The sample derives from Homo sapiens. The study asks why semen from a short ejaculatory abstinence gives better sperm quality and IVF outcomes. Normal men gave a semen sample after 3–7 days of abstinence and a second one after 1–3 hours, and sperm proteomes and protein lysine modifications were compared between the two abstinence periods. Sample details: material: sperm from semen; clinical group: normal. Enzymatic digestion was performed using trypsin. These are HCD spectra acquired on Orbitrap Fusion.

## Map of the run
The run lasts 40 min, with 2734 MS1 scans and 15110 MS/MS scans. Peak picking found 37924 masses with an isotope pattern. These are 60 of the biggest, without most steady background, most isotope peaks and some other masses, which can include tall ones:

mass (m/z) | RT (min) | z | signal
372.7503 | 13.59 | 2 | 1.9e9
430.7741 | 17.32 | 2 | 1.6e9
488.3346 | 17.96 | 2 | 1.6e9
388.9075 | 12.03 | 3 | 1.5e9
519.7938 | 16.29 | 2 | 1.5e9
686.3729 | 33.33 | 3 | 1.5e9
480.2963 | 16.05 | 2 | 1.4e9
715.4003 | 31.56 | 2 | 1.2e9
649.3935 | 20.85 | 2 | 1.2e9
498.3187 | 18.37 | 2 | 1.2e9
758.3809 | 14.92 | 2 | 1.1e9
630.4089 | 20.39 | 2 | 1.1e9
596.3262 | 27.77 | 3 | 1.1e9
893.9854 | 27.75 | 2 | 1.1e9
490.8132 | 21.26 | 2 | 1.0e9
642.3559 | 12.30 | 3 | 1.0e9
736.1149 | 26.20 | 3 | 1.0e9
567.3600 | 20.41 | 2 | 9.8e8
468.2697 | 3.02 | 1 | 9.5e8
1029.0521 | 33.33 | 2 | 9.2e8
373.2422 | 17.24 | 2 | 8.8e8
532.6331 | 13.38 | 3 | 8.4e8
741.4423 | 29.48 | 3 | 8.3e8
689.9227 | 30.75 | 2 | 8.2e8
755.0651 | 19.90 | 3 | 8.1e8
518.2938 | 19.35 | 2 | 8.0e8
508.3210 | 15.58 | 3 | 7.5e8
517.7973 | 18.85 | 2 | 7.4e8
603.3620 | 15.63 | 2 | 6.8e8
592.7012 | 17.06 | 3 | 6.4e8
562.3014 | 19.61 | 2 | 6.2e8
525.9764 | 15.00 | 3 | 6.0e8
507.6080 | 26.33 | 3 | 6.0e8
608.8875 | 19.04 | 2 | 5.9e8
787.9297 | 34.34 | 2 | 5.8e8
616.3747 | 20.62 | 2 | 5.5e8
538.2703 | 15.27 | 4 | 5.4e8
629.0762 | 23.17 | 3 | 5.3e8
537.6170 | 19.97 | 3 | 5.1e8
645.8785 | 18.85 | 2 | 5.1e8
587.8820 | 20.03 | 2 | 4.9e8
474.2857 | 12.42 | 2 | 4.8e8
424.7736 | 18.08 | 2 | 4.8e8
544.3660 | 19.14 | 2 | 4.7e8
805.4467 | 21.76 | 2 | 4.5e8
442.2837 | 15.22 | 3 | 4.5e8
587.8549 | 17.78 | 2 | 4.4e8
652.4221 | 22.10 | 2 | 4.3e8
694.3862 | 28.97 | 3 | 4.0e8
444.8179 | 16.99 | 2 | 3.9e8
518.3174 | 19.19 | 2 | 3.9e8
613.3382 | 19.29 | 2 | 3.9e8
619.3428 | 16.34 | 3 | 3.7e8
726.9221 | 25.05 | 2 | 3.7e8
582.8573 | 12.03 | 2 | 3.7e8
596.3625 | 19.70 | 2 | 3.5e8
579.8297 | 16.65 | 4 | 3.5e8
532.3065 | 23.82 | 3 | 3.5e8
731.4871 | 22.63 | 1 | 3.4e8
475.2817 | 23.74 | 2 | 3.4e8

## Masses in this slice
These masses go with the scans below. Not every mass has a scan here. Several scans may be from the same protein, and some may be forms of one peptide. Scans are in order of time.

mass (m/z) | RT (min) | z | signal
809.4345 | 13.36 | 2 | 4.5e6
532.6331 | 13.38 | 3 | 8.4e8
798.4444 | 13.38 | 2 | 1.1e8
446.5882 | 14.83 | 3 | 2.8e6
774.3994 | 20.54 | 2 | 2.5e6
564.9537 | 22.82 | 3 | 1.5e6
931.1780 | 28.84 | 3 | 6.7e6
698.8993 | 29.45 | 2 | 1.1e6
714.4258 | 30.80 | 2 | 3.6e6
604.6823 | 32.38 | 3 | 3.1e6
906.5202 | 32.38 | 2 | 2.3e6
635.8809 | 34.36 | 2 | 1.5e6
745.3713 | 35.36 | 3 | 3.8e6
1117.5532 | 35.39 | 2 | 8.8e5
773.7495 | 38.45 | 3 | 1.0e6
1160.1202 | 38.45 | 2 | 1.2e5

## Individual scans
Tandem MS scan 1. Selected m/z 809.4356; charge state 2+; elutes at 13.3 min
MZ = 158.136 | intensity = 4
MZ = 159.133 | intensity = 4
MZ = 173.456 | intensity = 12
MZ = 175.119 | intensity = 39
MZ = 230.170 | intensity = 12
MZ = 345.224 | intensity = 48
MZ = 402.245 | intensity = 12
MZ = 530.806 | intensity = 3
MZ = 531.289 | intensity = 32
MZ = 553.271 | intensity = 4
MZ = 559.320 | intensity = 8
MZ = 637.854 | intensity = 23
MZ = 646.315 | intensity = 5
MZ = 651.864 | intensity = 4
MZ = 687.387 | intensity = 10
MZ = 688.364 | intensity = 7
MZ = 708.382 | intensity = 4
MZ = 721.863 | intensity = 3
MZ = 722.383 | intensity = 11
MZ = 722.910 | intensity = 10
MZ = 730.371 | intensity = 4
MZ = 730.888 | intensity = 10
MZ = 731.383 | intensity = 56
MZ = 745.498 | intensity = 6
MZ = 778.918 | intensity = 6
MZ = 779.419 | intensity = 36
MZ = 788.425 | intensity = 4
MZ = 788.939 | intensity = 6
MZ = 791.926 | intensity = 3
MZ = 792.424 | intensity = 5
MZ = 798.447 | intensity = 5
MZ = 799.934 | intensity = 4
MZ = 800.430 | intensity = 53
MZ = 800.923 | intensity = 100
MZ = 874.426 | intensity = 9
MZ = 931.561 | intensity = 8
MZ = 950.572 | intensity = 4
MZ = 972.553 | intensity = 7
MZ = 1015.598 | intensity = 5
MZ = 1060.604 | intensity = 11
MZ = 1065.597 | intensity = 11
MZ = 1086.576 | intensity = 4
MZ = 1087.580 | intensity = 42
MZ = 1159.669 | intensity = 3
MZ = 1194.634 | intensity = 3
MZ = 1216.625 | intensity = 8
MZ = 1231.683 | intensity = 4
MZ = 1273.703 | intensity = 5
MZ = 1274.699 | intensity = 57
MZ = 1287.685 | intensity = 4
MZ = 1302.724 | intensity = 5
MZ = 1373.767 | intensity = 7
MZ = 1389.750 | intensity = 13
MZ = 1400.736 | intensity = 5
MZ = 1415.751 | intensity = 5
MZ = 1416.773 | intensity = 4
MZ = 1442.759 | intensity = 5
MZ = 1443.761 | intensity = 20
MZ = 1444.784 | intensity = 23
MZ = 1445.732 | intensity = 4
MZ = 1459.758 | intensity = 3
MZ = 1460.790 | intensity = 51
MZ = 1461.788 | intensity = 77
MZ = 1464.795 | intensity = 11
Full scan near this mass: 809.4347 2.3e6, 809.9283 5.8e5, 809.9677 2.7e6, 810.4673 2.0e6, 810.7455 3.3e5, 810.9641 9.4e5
Matched peaks: 800.923 parent-NH3^2; 800.430 parent-H2O^2; 1087.580 b5; 175.119 y1; 531.289 y4; 1443.761 b8; 230.170 intact tag; 402.245 y3; 722.383 b8^2; 1216.625 b6; 972.553 b4; 646.315 y5; 1415.751 a8
Peptide: [TMT6plex]-YK[TMT6plex]AEDEVQR + a sodium ion in place of a proton (+21.982 Da) (site open)
Reliability: strong
Source protein: Heat shock 70 kDa protein 1A (HSPA1A, P0DMV8) (or a close relative)

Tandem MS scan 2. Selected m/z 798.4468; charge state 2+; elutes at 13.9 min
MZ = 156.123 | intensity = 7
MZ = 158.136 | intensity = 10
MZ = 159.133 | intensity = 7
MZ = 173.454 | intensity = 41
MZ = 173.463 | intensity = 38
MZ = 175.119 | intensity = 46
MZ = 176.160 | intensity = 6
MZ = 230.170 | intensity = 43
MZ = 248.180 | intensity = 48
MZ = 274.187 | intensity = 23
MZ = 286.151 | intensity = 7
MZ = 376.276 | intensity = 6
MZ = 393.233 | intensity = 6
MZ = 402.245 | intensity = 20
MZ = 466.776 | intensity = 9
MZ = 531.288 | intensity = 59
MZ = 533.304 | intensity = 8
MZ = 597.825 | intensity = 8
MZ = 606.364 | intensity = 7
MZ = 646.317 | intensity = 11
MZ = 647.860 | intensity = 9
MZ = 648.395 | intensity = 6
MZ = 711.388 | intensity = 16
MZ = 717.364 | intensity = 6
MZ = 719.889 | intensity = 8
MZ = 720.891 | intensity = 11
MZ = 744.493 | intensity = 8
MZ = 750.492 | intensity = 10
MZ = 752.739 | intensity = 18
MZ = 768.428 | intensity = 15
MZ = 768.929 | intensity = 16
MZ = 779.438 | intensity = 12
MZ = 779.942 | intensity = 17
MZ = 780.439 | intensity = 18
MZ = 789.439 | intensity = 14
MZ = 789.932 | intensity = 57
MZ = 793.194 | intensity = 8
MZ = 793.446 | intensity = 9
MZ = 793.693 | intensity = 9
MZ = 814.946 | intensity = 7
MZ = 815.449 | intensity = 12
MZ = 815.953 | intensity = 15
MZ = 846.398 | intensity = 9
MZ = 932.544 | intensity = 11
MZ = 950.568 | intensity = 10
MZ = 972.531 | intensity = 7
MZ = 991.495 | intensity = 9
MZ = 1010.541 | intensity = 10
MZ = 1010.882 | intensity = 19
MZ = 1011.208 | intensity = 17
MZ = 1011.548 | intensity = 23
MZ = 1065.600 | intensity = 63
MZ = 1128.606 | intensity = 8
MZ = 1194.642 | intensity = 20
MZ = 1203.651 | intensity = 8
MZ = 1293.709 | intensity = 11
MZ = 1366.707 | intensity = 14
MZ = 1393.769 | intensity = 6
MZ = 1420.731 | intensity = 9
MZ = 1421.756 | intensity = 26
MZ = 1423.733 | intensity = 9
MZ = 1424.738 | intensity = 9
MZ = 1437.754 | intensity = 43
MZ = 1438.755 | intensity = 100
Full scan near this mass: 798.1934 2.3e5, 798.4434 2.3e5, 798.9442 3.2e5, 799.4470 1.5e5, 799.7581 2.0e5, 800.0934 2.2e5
Relative to scan 1, this peptide measures about 21.98 Da lighter. Recurring here: that scan's y1, y3, y4 and y5. Shifted by that mass, divided by the ion's charge: that scan's b4 to 950.568, b5 to 1065.600, b6 to 1194.642, b8 to 1421.756, b8^2 to 711.388.
Matched peaks: 1065.600 b5; 531.288 y4; 789.932 parent-NH3^2; 175.119 y1; 230.170 intact tag; 1421.756 b8; 402.245 y3; 1194.642 b6; 711.388 b8^2; 789.439 parent-H2O^2; 646.317 y5; 1293.709 b7; 950.568 b4; 750.492 b2; 846.398 y7; 1203.651 y8; 597.825 b6^2; 533.304 b5^2; 286.151 y2-NH3; 393.233 b1; 1393.769 a8
Peptide: [TMT6plex]-YK[TMT6plex]AEDEVQR
Reliability: very strong
Source protein: Heat shock 70 kDa protein 1A (HSPA1A, P0DMV8) (or a close relative)

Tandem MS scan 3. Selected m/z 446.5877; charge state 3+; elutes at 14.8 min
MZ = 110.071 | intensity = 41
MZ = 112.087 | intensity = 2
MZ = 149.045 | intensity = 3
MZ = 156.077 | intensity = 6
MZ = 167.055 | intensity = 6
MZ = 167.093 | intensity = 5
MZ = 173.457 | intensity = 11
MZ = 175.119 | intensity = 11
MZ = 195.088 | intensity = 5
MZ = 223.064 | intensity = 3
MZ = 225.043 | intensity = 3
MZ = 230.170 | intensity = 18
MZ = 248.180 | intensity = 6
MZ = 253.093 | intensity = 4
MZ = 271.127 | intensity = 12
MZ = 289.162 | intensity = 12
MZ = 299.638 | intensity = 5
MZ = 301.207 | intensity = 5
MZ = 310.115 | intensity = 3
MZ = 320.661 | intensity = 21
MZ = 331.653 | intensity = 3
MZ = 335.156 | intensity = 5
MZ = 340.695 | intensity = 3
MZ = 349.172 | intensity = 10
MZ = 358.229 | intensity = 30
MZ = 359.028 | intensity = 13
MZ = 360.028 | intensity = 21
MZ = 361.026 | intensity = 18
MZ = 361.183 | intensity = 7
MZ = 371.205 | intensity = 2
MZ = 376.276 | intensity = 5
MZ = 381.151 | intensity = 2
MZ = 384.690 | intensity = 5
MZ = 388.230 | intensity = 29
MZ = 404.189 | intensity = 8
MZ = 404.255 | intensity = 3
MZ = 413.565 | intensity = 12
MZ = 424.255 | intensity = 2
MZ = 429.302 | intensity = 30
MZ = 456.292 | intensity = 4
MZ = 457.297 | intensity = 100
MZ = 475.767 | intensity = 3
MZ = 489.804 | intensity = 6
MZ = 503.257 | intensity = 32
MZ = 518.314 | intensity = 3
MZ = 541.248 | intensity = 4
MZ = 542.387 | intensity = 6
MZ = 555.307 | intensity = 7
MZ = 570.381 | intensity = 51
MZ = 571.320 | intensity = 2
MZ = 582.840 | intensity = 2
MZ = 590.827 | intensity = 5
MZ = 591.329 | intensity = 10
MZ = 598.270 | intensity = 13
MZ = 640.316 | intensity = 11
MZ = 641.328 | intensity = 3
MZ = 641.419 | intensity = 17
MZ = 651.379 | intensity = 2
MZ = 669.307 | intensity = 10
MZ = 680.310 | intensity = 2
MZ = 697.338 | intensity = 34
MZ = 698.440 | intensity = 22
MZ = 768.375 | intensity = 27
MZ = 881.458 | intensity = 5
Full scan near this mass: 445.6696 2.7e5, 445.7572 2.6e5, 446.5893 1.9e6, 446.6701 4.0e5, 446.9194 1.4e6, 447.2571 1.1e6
Matched peaks: 457.297 b3; 570.381 b4; 110.071 immonium H; 697.338 y6; 503.257 y4; 358.229 b2; 429.302 a3; 388.230 y3; 768.375 y7; 698.440 b6; 320.661 y5^2; 230.170 intact tag; 641.419 b5; 640.316 y5; 349.172 y6^2; 542.387 a4; 384.690 y7^2; 195.088 int(GH); 301.207 b1; 167.093 int(GH-CO); 881.458 y8; 253.093 int(HD); 310.115 int(GHD); 475.767 b8^2; 381.151 int(AGHD); 112.087 immonium R-NH3; 371.205 y3-NH3; 680.310 y6-NH3
Peptide: [TMT6plex]-AGVLAGHDNRV
Reliability: very strong
Source protein: Guanine nucleotide-binding protein G(I)/G(S)/G(T) subunit beta-2 (GNB2, P62879) (or a close relative)

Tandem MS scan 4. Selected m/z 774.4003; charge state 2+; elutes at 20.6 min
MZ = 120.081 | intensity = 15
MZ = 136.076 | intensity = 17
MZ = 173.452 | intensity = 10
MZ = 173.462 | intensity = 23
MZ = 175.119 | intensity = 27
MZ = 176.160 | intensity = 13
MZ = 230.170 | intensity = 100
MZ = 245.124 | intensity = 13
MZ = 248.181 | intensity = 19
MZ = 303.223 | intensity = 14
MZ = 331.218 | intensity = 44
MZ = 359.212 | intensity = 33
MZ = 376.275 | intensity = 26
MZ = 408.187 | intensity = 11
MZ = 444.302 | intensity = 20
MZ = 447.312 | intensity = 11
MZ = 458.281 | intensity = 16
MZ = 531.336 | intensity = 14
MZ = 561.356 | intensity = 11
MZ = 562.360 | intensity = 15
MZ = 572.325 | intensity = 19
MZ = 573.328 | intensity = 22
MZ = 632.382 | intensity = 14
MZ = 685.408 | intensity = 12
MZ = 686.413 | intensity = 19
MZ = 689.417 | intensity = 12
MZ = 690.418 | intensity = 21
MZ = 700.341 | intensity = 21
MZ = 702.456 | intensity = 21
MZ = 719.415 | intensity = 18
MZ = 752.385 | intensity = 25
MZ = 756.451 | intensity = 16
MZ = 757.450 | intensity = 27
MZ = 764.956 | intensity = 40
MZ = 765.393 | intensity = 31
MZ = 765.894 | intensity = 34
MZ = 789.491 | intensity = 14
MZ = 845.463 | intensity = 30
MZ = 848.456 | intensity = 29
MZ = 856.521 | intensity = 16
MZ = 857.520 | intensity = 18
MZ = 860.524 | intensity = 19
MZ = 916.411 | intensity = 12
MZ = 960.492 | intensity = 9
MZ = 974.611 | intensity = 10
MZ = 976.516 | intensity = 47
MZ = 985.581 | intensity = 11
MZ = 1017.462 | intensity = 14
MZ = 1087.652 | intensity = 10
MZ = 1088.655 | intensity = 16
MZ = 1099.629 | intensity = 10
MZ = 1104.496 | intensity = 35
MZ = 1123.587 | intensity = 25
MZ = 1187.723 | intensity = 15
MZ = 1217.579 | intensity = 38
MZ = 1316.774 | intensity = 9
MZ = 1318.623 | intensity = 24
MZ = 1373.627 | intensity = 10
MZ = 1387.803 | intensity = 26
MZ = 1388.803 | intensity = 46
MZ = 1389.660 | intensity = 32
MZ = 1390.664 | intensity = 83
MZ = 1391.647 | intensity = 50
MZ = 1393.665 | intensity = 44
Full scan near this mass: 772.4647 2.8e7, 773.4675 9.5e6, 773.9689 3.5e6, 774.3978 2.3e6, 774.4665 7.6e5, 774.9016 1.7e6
Matched peaks: 230.170 intact tag; 976.516 b7; 331.218 b1; 1217.579 y10; 1104.496 y9; 765.894 parent-H2O^2 M+1; 765.393 parent-H2O^2; 848.456 b6; 175.119 y1; 1123.587 b8; 700.341 y5; 444.302 b2; 719.415 b5; 136.076 immonium Y; 120.081 immonium F; 1017.462 y8; 632.382 b4; 303.223 a1; 531.336 b3; 245.124 y2-NH3; 916.411 y7; 408.187 y3-NH3
Peptide: [TMT6plex]-TLSTSEQFYSR
Reliability: very strong
Source protein: Protein Shroom2 (SHROOM2, Q13796)

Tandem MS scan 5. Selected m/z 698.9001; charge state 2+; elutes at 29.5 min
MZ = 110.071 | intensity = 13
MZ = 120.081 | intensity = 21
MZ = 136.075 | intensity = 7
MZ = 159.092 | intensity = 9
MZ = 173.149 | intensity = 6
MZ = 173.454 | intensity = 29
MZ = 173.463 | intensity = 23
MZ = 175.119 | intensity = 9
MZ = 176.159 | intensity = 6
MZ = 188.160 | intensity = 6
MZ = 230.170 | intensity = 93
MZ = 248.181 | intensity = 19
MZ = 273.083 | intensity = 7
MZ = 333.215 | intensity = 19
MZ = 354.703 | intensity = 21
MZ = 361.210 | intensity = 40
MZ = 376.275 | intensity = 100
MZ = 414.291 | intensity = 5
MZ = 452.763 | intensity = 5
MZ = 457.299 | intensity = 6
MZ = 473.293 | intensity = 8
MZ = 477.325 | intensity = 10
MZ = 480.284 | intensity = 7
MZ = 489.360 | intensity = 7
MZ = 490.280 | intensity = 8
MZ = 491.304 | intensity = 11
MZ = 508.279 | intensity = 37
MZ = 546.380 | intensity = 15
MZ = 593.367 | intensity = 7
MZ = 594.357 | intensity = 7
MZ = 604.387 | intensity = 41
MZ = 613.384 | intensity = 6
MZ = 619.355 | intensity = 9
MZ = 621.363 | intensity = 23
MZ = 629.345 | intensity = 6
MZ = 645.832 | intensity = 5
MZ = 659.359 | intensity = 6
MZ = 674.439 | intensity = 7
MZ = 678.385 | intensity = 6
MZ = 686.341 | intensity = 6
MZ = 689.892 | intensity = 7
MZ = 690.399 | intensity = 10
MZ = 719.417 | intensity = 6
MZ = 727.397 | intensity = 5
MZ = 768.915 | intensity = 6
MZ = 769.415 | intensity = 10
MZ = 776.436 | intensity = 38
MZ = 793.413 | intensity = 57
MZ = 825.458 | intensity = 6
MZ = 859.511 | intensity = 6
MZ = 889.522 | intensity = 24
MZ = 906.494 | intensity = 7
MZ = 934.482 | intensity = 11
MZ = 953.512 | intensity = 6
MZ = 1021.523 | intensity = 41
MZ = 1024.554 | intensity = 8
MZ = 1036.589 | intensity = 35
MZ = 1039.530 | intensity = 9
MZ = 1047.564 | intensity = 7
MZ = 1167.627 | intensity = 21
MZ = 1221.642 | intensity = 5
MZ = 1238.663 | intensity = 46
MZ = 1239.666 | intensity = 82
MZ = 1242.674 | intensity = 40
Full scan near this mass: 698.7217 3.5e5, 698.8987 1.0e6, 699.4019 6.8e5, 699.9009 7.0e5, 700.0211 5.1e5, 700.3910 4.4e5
Matched peaks: 376.275 y1; 230.170 intact tag; 793.413 b5; 1021.523 b7; 604.387 y3; 361.210 b1; 776.436 y5; 508.279 b2; 1036.589 y7; 889.522 y6; 621.363 b3; 120.081 immonium F; 333.215 a1; 491.304 y2; 690.399 parent-H2O^2 M+1; 473.293 y2-H2O; 906.494 b6; 593.367 a3; 689.892 parent-H2O^2; 480.284 a2; 719.417 y4; 678.385 b4
Peptide: [TMT6plex]-MFIGDLDK[TMT6plex]
Reliability: very strong
Source protein: Protein Shroom2 (SHROOM2, Q13796) (or a close relative)

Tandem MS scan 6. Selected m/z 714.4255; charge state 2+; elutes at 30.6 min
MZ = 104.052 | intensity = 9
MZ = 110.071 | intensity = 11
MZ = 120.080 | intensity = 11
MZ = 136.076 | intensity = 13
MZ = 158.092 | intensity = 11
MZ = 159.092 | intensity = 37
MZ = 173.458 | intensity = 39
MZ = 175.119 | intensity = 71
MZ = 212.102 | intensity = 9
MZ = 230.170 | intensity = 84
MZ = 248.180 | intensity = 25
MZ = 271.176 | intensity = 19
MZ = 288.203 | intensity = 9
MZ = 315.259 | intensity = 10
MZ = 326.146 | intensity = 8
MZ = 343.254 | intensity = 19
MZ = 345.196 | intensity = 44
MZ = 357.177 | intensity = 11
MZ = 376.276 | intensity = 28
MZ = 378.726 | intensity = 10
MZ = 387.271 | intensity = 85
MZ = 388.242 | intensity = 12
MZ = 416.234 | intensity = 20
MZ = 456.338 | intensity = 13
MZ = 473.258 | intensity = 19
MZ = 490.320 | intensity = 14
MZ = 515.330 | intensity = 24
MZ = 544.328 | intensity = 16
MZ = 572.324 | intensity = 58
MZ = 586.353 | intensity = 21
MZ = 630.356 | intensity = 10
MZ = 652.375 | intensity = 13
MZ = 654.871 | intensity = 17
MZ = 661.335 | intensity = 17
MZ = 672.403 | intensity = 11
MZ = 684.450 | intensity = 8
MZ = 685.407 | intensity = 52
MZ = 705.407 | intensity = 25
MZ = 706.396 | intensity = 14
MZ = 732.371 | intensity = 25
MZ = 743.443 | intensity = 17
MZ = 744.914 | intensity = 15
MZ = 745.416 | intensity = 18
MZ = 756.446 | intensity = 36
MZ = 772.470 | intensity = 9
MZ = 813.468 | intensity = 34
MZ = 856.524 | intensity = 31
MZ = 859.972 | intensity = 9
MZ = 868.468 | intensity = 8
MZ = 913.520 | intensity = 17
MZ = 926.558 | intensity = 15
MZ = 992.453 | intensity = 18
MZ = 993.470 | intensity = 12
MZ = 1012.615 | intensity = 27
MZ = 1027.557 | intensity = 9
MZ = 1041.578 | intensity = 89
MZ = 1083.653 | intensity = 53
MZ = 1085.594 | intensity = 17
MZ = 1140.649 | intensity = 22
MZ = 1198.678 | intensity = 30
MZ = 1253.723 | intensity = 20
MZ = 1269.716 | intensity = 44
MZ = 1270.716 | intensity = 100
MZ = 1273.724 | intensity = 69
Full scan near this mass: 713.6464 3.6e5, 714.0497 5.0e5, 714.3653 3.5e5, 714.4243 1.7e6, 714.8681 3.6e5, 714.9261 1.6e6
Matched peaks: 1041.578 b9; 387.271 y3; 230.170 intact tag; 175.119 y1; 572.324 b4; 1083.653 y11; 685.407 b5; 345.196 b1; 756.446 b6; 813.468 b7; 856.524 y8; 1012.615 y10; 1140.649 b10; 416.234 b2; 1253.723 b11; 271.176 y2-NH3; 473.258 b3; 743.443 y7; 544.328 a4; 926.558 b8; 388.242 a2; 357.177 int(AGLN[Deamidated]); 672.403 y6; 158.092 y1-NH3; 288.203 y2
Peptide: [TMT6plex]-DAGVIAGLN[Deamidated]VLR
Reliability: very strong
Source protein: Heat shock 70 kDa protein 1A (HSPA1A, P0DMV8) (or a close relative)

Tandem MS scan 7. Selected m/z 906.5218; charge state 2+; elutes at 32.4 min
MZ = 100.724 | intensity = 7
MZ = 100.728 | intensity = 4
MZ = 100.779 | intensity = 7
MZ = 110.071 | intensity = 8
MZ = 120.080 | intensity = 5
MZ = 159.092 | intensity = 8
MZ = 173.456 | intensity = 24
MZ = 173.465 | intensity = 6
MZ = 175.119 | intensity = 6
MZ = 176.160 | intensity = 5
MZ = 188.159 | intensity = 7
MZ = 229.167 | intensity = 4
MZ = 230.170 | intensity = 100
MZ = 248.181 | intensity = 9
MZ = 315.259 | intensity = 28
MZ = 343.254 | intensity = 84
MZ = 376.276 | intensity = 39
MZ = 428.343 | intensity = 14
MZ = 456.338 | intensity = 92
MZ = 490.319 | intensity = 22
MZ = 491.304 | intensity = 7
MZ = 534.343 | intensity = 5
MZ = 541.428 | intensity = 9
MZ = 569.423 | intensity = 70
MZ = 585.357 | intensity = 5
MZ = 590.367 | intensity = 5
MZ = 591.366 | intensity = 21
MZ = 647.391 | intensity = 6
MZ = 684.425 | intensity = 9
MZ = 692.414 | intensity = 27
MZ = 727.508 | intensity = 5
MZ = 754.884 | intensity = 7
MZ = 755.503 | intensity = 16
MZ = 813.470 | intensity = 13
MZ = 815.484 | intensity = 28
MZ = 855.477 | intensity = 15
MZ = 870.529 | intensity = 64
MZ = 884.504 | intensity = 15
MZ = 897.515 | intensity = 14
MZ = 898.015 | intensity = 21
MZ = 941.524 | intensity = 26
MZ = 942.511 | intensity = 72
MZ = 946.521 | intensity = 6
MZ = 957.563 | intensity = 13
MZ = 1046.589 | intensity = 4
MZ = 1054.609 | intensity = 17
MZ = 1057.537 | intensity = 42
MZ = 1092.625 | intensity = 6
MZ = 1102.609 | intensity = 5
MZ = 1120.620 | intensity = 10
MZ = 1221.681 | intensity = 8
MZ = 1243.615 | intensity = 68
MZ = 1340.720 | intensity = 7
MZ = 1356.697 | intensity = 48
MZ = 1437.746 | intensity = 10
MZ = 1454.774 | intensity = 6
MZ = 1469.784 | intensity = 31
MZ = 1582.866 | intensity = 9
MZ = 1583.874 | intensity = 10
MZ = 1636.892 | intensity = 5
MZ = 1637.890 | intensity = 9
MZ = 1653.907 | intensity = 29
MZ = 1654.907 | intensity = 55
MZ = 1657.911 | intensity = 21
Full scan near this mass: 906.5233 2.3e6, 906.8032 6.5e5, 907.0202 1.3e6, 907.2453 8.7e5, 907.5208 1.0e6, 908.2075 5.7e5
Matched peaks: 230.170 intact tag; 456.338 b2; 343.254 b1; 942.511 y6; 569.423 b3; 1243.615 y8; 870.529 b5; 1356.697 y9; 1057.537 y7; 376.276 y1; 1469.784 y10; 315.259 a1; 692.414 y4; 490.319 y2; 898.015 parent-H2O^2 M+1; 591.366 y3; 755.503 b4; 855.477 y5; 428.343 a2; 897.515 parent-H2O^2; 957.563 b6; 1120.620 b7; 541.428 a3; 1221.681 b8; 159.092 immonium W; 1092.625 a7; 1102.609 b7-H2O; 727.508 a4
Peptide: [TMT6plex]-LIIWDSYTTNK[TMT6plex]
Reliability: very strong
Source protein: Guanine nucleotide-binding protein G(I)/G(S)/G(T) subunit beta-2 (GNB2, P62879) (or a close relative)

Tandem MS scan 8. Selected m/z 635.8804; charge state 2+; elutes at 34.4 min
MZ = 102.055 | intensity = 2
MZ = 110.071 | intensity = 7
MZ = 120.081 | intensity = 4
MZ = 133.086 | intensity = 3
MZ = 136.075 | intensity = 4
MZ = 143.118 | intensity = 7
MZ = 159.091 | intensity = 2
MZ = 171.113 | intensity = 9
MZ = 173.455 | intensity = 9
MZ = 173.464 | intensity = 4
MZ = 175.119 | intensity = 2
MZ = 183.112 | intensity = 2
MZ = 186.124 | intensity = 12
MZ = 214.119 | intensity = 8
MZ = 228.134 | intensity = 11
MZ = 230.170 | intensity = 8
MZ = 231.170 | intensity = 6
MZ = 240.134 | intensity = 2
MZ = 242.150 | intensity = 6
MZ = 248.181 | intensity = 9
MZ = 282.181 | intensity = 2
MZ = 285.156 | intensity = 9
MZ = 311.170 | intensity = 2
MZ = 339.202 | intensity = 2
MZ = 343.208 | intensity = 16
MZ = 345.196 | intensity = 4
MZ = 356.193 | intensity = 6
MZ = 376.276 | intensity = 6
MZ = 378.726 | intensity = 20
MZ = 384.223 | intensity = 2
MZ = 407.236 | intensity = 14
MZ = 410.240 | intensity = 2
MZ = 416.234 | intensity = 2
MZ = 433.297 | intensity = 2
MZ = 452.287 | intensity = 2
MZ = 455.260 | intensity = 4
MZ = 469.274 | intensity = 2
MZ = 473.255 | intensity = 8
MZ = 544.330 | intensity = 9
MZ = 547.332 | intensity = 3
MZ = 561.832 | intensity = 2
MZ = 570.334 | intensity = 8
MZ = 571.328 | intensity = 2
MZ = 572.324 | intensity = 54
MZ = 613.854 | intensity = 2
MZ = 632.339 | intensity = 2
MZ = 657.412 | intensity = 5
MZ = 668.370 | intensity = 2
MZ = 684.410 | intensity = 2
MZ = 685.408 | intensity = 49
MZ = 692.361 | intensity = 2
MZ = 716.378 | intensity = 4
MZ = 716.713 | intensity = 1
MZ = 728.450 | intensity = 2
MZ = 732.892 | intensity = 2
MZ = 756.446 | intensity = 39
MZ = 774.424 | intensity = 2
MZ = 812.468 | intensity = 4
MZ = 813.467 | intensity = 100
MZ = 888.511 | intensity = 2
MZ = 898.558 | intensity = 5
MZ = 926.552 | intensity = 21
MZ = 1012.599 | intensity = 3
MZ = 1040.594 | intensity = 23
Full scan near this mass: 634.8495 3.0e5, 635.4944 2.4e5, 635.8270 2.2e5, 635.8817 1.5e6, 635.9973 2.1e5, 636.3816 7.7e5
Relative to scan 6, the neutral mass is about 157.09 Da lighter. The peaks in common include that scan's b1, b2, b3, b4, b5, b6, b7 and b8.
Matched peaks: 813.467 b7; 572.324 b4; 685.408 b5; 756.446 b6; 1040.594 b9; 926.552 b8; 186.124 int(NV-CO); 228.134 int(LN); 285.156 int(GLN); 544.330 a4; 171.113 int(GL); 230.170 intact tag; 473.255 b3; 214.119 int(NV); 143.118 int(GL-CO); 242.150 int(IAG); 356.193 int(AGLN); 231.170 y2; 657.412 a5; 898.558 a8; 345.196 b1; 1012.599 a9; 384.223 int(GLNV); 416.234 b2; 728.450 a6
Peptide: [TMT6plex]-DAGVIAGLNVL
Reliability: very strong
Source protein: Heat shock 70 kDa protein 1A (HSPA1A, P0DMV8) (or a close relative)

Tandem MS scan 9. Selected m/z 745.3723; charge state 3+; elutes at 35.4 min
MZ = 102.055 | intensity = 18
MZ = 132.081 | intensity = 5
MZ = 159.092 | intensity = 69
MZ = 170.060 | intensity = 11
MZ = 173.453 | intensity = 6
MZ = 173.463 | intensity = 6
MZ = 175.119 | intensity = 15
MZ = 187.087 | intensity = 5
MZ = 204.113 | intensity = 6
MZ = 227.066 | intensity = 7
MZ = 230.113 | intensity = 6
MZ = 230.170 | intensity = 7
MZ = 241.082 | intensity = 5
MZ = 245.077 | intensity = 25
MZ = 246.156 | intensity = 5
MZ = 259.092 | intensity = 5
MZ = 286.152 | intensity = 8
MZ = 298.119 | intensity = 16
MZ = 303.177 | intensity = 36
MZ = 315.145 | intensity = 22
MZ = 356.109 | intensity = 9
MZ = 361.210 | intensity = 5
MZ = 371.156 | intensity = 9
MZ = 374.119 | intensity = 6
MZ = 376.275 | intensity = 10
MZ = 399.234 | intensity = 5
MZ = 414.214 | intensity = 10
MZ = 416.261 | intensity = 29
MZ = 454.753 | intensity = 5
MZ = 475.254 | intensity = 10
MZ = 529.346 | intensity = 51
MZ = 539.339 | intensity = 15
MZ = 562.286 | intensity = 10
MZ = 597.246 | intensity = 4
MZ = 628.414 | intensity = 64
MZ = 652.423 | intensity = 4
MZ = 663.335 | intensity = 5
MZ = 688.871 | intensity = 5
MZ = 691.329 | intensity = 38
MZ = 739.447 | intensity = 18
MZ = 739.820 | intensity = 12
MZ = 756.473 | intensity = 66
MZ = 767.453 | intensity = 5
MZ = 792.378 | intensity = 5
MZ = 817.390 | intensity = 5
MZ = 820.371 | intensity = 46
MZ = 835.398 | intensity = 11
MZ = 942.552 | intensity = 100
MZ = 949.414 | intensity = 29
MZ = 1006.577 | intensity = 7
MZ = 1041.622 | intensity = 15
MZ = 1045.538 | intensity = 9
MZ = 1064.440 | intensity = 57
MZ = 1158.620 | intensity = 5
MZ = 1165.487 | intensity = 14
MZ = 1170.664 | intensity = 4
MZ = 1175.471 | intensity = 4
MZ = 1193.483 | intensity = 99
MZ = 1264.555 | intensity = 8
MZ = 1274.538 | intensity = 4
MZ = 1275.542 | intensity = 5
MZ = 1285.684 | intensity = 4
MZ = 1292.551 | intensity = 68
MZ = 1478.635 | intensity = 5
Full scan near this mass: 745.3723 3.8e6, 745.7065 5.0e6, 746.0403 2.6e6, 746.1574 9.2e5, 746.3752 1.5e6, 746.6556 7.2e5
Matched peaks: 942.552 y8; 1193.483 b8; 159.092 immonium W; 1292.551 b9; 756.473 y7; 628.414 y6; 1064.440 b7; 529.346 y5; 820.371 b5; 691.329 b4; 303.177 y3; 949.414 b6; 416.261 y4; 245.077 int(ED); 315.145 int(WQ); 102.055 immonium E; 739.447 y7-NH3; 175.119 y1; 1041.622 y9; 1165.487 a8; 414.214 int(VWQ); 475.254 b2; 562.286 b3; 356.109 int(EED-H2O); 286.152 y3-NH3; 1264.555 a9; 230.170 intact tag; 227.066 int(ED-H2O); 374.119 int(EED); 241.082 int(EE-H2O); 246.156 y2; 399.234 y4-NH3; 792.378 a5; 1478.635 b10; 1275.542 b9-H2O M+1; 663.335 a4; 361.210 b1; 259.092 int(EE); 1175.471 b8-H2O; 1274.538 b9-H2O; 1170.664 y10; 1285.684 y11
Peptide: [TMT6plex]-MNSEEEDEVWQVIIGAR
Reliability: very strong
Source protein: Diablo IAP-binding mitochondrial protein (DIABLO, Q9NR28)
Apparently also in the isolation window: [TMT6plex]-DSNSTTPLIFVLSPGTDPAADLYK[TMT6plex] [z=4] - 376.275 y1; 539.339 y2; 652.423 y3; 767.453 y4; 835.398 b6; 1006.577 y7; 1045.538 b8; 1158.620 b9

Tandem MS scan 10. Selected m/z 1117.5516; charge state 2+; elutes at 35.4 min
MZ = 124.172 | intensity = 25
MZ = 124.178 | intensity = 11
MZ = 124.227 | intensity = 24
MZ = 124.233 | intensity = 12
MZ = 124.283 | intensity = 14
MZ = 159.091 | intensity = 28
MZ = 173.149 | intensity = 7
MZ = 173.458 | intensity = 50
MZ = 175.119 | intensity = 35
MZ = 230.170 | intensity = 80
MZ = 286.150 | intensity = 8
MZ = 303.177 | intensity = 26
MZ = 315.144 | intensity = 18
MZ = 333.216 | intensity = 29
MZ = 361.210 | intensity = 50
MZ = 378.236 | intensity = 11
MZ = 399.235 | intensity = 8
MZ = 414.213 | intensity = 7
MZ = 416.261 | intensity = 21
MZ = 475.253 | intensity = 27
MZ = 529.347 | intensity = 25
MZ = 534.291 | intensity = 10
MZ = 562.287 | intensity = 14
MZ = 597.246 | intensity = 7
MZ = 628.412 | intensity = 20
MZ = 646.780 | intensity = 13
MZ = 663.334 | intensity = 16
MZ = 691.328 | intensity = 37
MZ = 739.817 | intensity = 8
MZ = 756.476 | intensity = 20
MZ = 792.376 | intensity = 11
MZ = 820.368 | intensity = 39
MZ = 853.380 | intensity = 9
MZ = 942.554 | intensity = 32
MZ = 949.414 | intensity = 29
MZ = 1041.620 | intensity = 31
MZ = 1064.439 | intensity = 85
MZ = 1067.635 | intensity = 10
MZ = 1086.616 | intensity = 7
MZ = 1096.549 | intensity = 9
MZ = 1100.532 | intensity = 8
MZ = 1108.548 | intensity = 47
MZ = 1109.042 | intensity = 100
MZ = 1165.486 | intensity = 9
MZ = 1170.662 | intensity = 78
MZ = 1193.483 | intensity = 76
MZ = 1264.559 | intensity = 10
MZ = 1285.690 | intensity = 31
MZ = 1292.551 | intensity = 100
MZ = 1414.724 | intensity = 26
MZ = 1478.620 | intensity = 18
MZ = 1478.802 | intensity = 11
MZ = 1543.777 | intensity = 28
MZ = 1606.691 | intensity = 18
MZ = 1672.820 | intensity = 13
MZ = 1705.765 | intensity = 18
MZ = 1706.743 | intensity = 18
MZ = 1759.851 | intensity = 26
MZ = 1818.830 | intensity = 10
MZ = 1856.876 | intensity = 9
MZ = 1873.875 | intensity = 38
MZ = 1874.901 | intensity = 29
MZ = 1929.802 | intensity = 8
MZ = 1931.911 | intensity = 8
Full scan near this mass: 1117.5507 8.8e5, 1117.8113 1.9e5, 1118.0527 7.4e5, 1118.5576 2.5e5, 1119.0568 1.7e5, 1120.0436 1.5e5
Same neutral mass as scan 9, at another charge and at about the same time. Shared peaks include scan 9's y4, y5, y6, y7, y8, y9, y10 and y11.
Matched peaks: 1292.551 b9; 1109.042 parent-NH3^2; 1064.439 b7; 230.170 intact tag; 1170.662 y10; 1193.483 b8; 361.210 b1; 1108.548 parent-H2O^2; 820.368 b5; 1873.875 y16; 691.328 b4; 175.119 y1; 942.554 y8; 1041.620 y9; 1285.690 y11; 333.216 a1; 949.414 b6; 159.091 immonium W; 1543.777 y13; 475.253 b2; 1759.851 y15; 303.177 y3; 1414.724 y12; 529.347 y5; 416.261 y4; 756.476 y7; 628.412 y6; 1478.620 b10; 1705.765 b12; 1606.691 b11; 315.144 int(WQ); 663.334 a4; 562.287 b3; 1672.820 y14; 792.376 a5; 1818.830 b13; 1264.559 a9; 534.291 a3; 1856.876 y16-NH3; 1165.486 a8; 286.150 y3-NH3; 1931.911 b14; 399.235 y4-NH3; 414.213 int(VWQ)
Peptide: [TMT6plex]-MNSEEEDEVWQVIIGAR
Reliability: very strong
Source protein: Diablo IAP-binding mitochondrial protein (DIABLO, Q9NR28)

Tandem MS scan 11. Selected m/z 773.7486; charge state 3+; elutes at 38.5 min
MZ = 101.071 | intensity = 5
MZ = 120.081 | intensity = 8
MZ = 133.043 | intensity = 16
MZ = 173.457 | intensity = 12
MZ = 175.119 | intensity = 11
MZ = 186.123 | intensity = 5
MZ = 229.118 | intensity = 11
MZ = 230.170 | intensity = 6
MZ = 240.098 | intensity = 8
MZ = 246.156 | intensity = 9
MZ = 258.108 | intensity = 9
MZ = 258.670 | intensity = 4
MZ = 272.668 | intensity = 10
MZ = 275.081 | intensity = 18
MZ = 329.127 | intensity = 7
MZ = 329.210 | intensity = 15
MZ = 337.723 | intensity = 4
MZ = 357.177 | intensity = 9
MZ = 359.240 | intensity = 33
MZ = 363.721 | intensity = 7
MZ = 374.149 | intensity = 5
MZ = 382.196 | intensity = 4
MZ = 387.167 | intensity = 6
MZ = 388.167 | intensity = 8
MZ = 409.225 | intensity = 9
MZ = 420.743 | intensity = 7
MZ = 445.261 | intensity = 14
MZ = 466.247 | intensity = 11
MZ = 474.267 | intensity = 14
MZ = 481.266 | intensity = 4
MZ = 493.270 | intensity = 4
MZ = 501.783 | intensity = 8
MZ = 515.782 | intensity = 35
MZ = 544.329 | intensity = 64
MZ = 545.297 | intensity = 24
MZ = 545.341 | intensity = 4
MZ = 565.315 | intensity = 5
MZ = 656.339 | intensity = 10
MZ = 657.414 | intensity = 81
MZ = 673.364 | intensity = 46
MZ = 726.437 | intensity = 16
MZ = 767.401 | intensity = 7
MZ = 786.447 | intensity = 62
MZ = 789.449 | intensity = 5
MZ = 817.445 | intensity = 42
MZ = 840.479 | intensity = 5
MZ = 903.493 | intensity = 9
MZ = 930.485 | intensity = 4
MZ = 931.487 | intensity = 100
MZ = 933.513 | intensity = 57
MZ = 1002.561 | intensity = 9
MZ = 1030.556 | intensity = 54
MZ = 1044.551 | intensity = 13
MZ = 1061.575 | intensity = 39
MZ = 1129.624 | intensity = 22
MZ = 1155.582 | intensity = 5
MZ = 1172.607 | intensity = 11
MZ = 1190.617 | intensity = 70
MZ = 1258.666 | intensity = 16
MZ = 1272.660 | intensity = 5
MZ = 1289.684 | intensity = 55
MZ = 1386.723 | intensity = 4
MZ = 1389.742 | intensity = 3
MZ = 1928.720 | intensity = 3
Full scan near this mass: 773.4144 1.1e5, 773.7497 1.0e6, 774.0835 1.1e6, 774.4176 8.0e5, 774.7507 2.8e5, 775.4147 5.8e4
Matched peaks: 931.487 b6; 657.414 b4; 1190.617 y10; 544.329 b3; 786.447 y7; 933.513 y8; 1289.684 y11; 1030.556 b7; 673.364 y6; 817.445 b5; 1061.575 y9; 359.240 y3; 1129.624 b8; 275.081 int(C[Carbamidomethyl]N); 133.043 immonium C(cam); 1258.666 b9; 445.261 b2; 474.267 y4; 1044.551 y9-NH3; 1172.607 y10-H2O; 175.119 y1; 229.118 int(VE); 656.339 y6-NH3; 1002.561 a7; 246.156 y2; 903.493 a6; 357.177 int(VEQ); 258.108 int(EQ); 120.081 immonium F; 240.098 int(EQ-H2O); 388.167 int(LC[Carbamidomethyl]N); 230.170 intact tag; 1272.660 y11-NH3; 789.449 a5; 374.149 int(C[Carbamidomethyl]NV); 101.071 immonium Q; 1386.723 b10
Peptide: [TMT6plex]-NTVLC[Carbamidomethyl]NVVEQFLQADLAR
Reliability: very strong
Source protein: E3 ubiquitin/ISG15 ligase TRIM25 (TRIM25, Q14258)

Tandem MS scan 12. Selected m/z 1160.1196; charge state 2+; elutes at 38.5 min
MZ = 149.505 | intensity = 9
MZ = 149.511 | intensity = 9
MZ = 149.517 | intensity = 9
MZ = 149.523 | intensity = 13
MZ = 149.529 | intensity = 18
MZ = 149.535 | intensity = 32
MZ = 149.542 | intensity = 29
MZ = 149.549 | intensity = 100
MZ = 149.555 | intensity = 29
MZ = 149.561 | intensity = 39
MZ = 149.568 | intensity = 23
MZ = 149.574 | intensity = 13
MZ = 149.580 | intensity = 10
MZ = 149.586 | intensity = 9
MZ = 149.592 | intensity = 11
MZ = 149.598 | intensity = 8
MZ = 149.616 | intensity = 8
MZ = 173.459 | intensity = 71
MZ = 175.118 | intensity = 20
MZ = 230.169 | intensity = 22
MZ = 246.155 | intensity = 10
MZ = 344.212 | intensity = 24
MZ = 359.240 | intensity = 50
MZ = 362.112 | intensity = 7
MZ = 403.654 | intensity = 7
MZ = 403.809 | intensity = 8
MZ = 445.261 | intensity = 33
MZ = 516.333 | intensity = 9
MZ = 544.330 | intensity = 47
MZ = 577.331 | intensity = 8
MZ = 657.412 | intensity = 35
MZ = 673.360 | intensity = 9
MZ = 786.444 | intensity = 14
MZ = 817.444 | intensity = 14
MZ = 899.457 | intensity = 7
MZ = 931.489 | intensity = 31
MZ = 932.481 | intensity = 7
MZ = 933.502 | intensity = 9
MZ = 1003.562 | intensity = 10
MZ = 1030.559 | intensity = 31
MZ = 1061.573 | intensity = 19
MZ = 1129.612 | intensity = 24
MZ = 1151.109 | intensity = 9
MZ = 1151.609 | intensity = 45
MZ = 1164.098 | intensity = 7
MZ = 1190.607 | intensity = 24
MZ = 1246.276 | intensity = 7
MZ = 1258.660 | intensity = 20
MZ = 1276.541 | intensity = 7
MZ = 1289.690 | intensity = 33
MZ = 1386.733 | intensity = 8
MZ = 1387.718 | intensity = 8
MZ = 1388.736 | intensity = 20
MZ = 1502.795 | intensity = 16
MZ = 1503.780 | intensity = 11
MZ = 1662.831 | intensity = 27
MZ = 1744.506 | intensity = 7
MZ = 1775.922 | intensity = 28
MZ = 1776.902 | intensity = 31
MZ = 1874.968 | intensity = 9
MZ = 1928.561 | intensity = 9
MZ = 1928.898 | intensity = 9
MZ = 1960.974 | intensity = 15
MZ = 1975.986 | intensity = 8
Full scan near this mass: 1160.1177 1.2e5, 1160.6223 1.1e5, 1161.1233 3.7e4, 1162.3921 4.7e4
The same neutral mass as scan 11, in a different charge state and at about the same time. The peaks in common include scan 11's y2, y3, y6, y7, y8, y9, y10 and y11.
Matched peaks: 359.240 y3; 544.330 b3; 1151.609 parent-NH3^2; 657.412 b4; 1289.690 y11; 445.261 b2; 931.489 b6; 1030.559 b7; 1775.922 y15; 1662.831 y14; 1190.607 y10; 344.212 b1; 1129.612 b8; 230.169 intact tag; 1388.736 y12; 175.118 y1; 1258.660 b9; 1061.573 y9; 1502.795 y13; 1960.974 b15; 786.444 y7; 817.444 b5; 246.155 y2; 1874.968 y16; 933.502 y8; 673.360 y6; 516.333 a3; 1151.109 parent-H2O^2; 1386.733 b10
Peptide: [TMT6plex]-NTVLC[Carbamidomethyl]NVVEQFLQADLAR
Reliability: very strong
Source protein: E3 ubiquitin/ISG15 ligase TRIM25 (TRIM25, Q14258)

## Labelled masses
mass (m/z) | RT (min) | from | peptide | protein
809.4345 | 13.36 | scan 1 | [TMT6plex]-YK[TMT6plex]AEDEVQR and a sodium ion in place of a proton (+21.982 Da), position not fixed by the fragments | HSPA1A (or a close relative)
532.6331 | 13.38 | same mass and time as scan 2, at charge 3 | [TMT6plex]-YK[TMT6plex]AEDEVQR | HSPA1A (or a close relative)
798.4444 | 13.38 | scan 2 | [TMT6plex]-YK[TMT6plex]AEDEVQR | HSPA1A (or a close relative)
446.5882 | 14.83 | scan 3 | [TMT6plex]-AGVLAGHDNRV | GNB2 (or a close relative)
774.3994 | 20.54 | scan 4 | [TMT6plex]-TLSTSEQFYSR | SHROOM2
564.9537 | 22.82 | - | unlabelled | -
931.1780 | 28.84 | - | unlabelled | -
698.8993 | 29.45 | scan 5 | [TMT6plex]-MFIGDLDK[TMT6plex] | SHROOM2 (or a close relative)
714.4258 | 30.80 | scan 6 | [TMT6plex]-DAGVIAGLN[Deamidated]VLR | HSPA1A (or a close relative)
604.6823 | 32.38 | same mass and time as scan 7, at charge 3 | [TMT6plex]-LIIWDSYTTNK[TMT6plex] | GNB2 (or a close relative)
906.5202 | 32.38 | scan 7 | [TMT6plex]-LIIWDSYTTNK[TMT6plex] | GNB2 (or a close relative)
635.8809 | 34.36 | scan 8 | [TMT6plex]-DAGVIAGLNVL | HSPA1A (or a close relative)
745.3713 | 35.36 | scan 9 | [TMT6plex]-MNSEEEDEVWQVIIGAR | DIABLO
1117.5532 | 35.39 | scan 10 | [TMT6plex]-MNSEEEDEVWQVIIGAR | DIABLO
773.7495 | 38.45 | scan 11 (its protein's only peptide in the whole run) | [TMT6plex]-NTVLC[Carbamidomethyl]NVVEQFLQADLAR | TRIM25 (rests on one peptide)
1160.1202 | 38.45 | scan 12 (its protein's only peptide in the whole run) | [TMT6plex]-NTVLC[Carbamidomethyl]NVVEQFLQADLAR | TRIM25 (rests on one peptide)

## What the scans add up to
- Scans 1, 2, 6 and 8: 3 peptides of Heat shock 70 kDa protein 1A (HSPA1A, P0DMV8). These scans cover residues 160-171 and 525-533 of its 641 residues. Each could also come from a close relative.
- Scans 3 and 7: 2 peptides of Guanine nucleotide-binding protein G(I)/G(S)/G(T) subunit beta-2 (GNB2, P62879). These scans cover residues 79-89 and 305-315 of its 340 residues. Each could also come from a close relative.
- Scans 4 and 5: 2 peptides of Protein Shroom2 (SHROOM2, Q13796). These scans cover residues 1249-1259 and 1490-1497 of its 1616 residues. 1 of the peptides could also come from a close relative.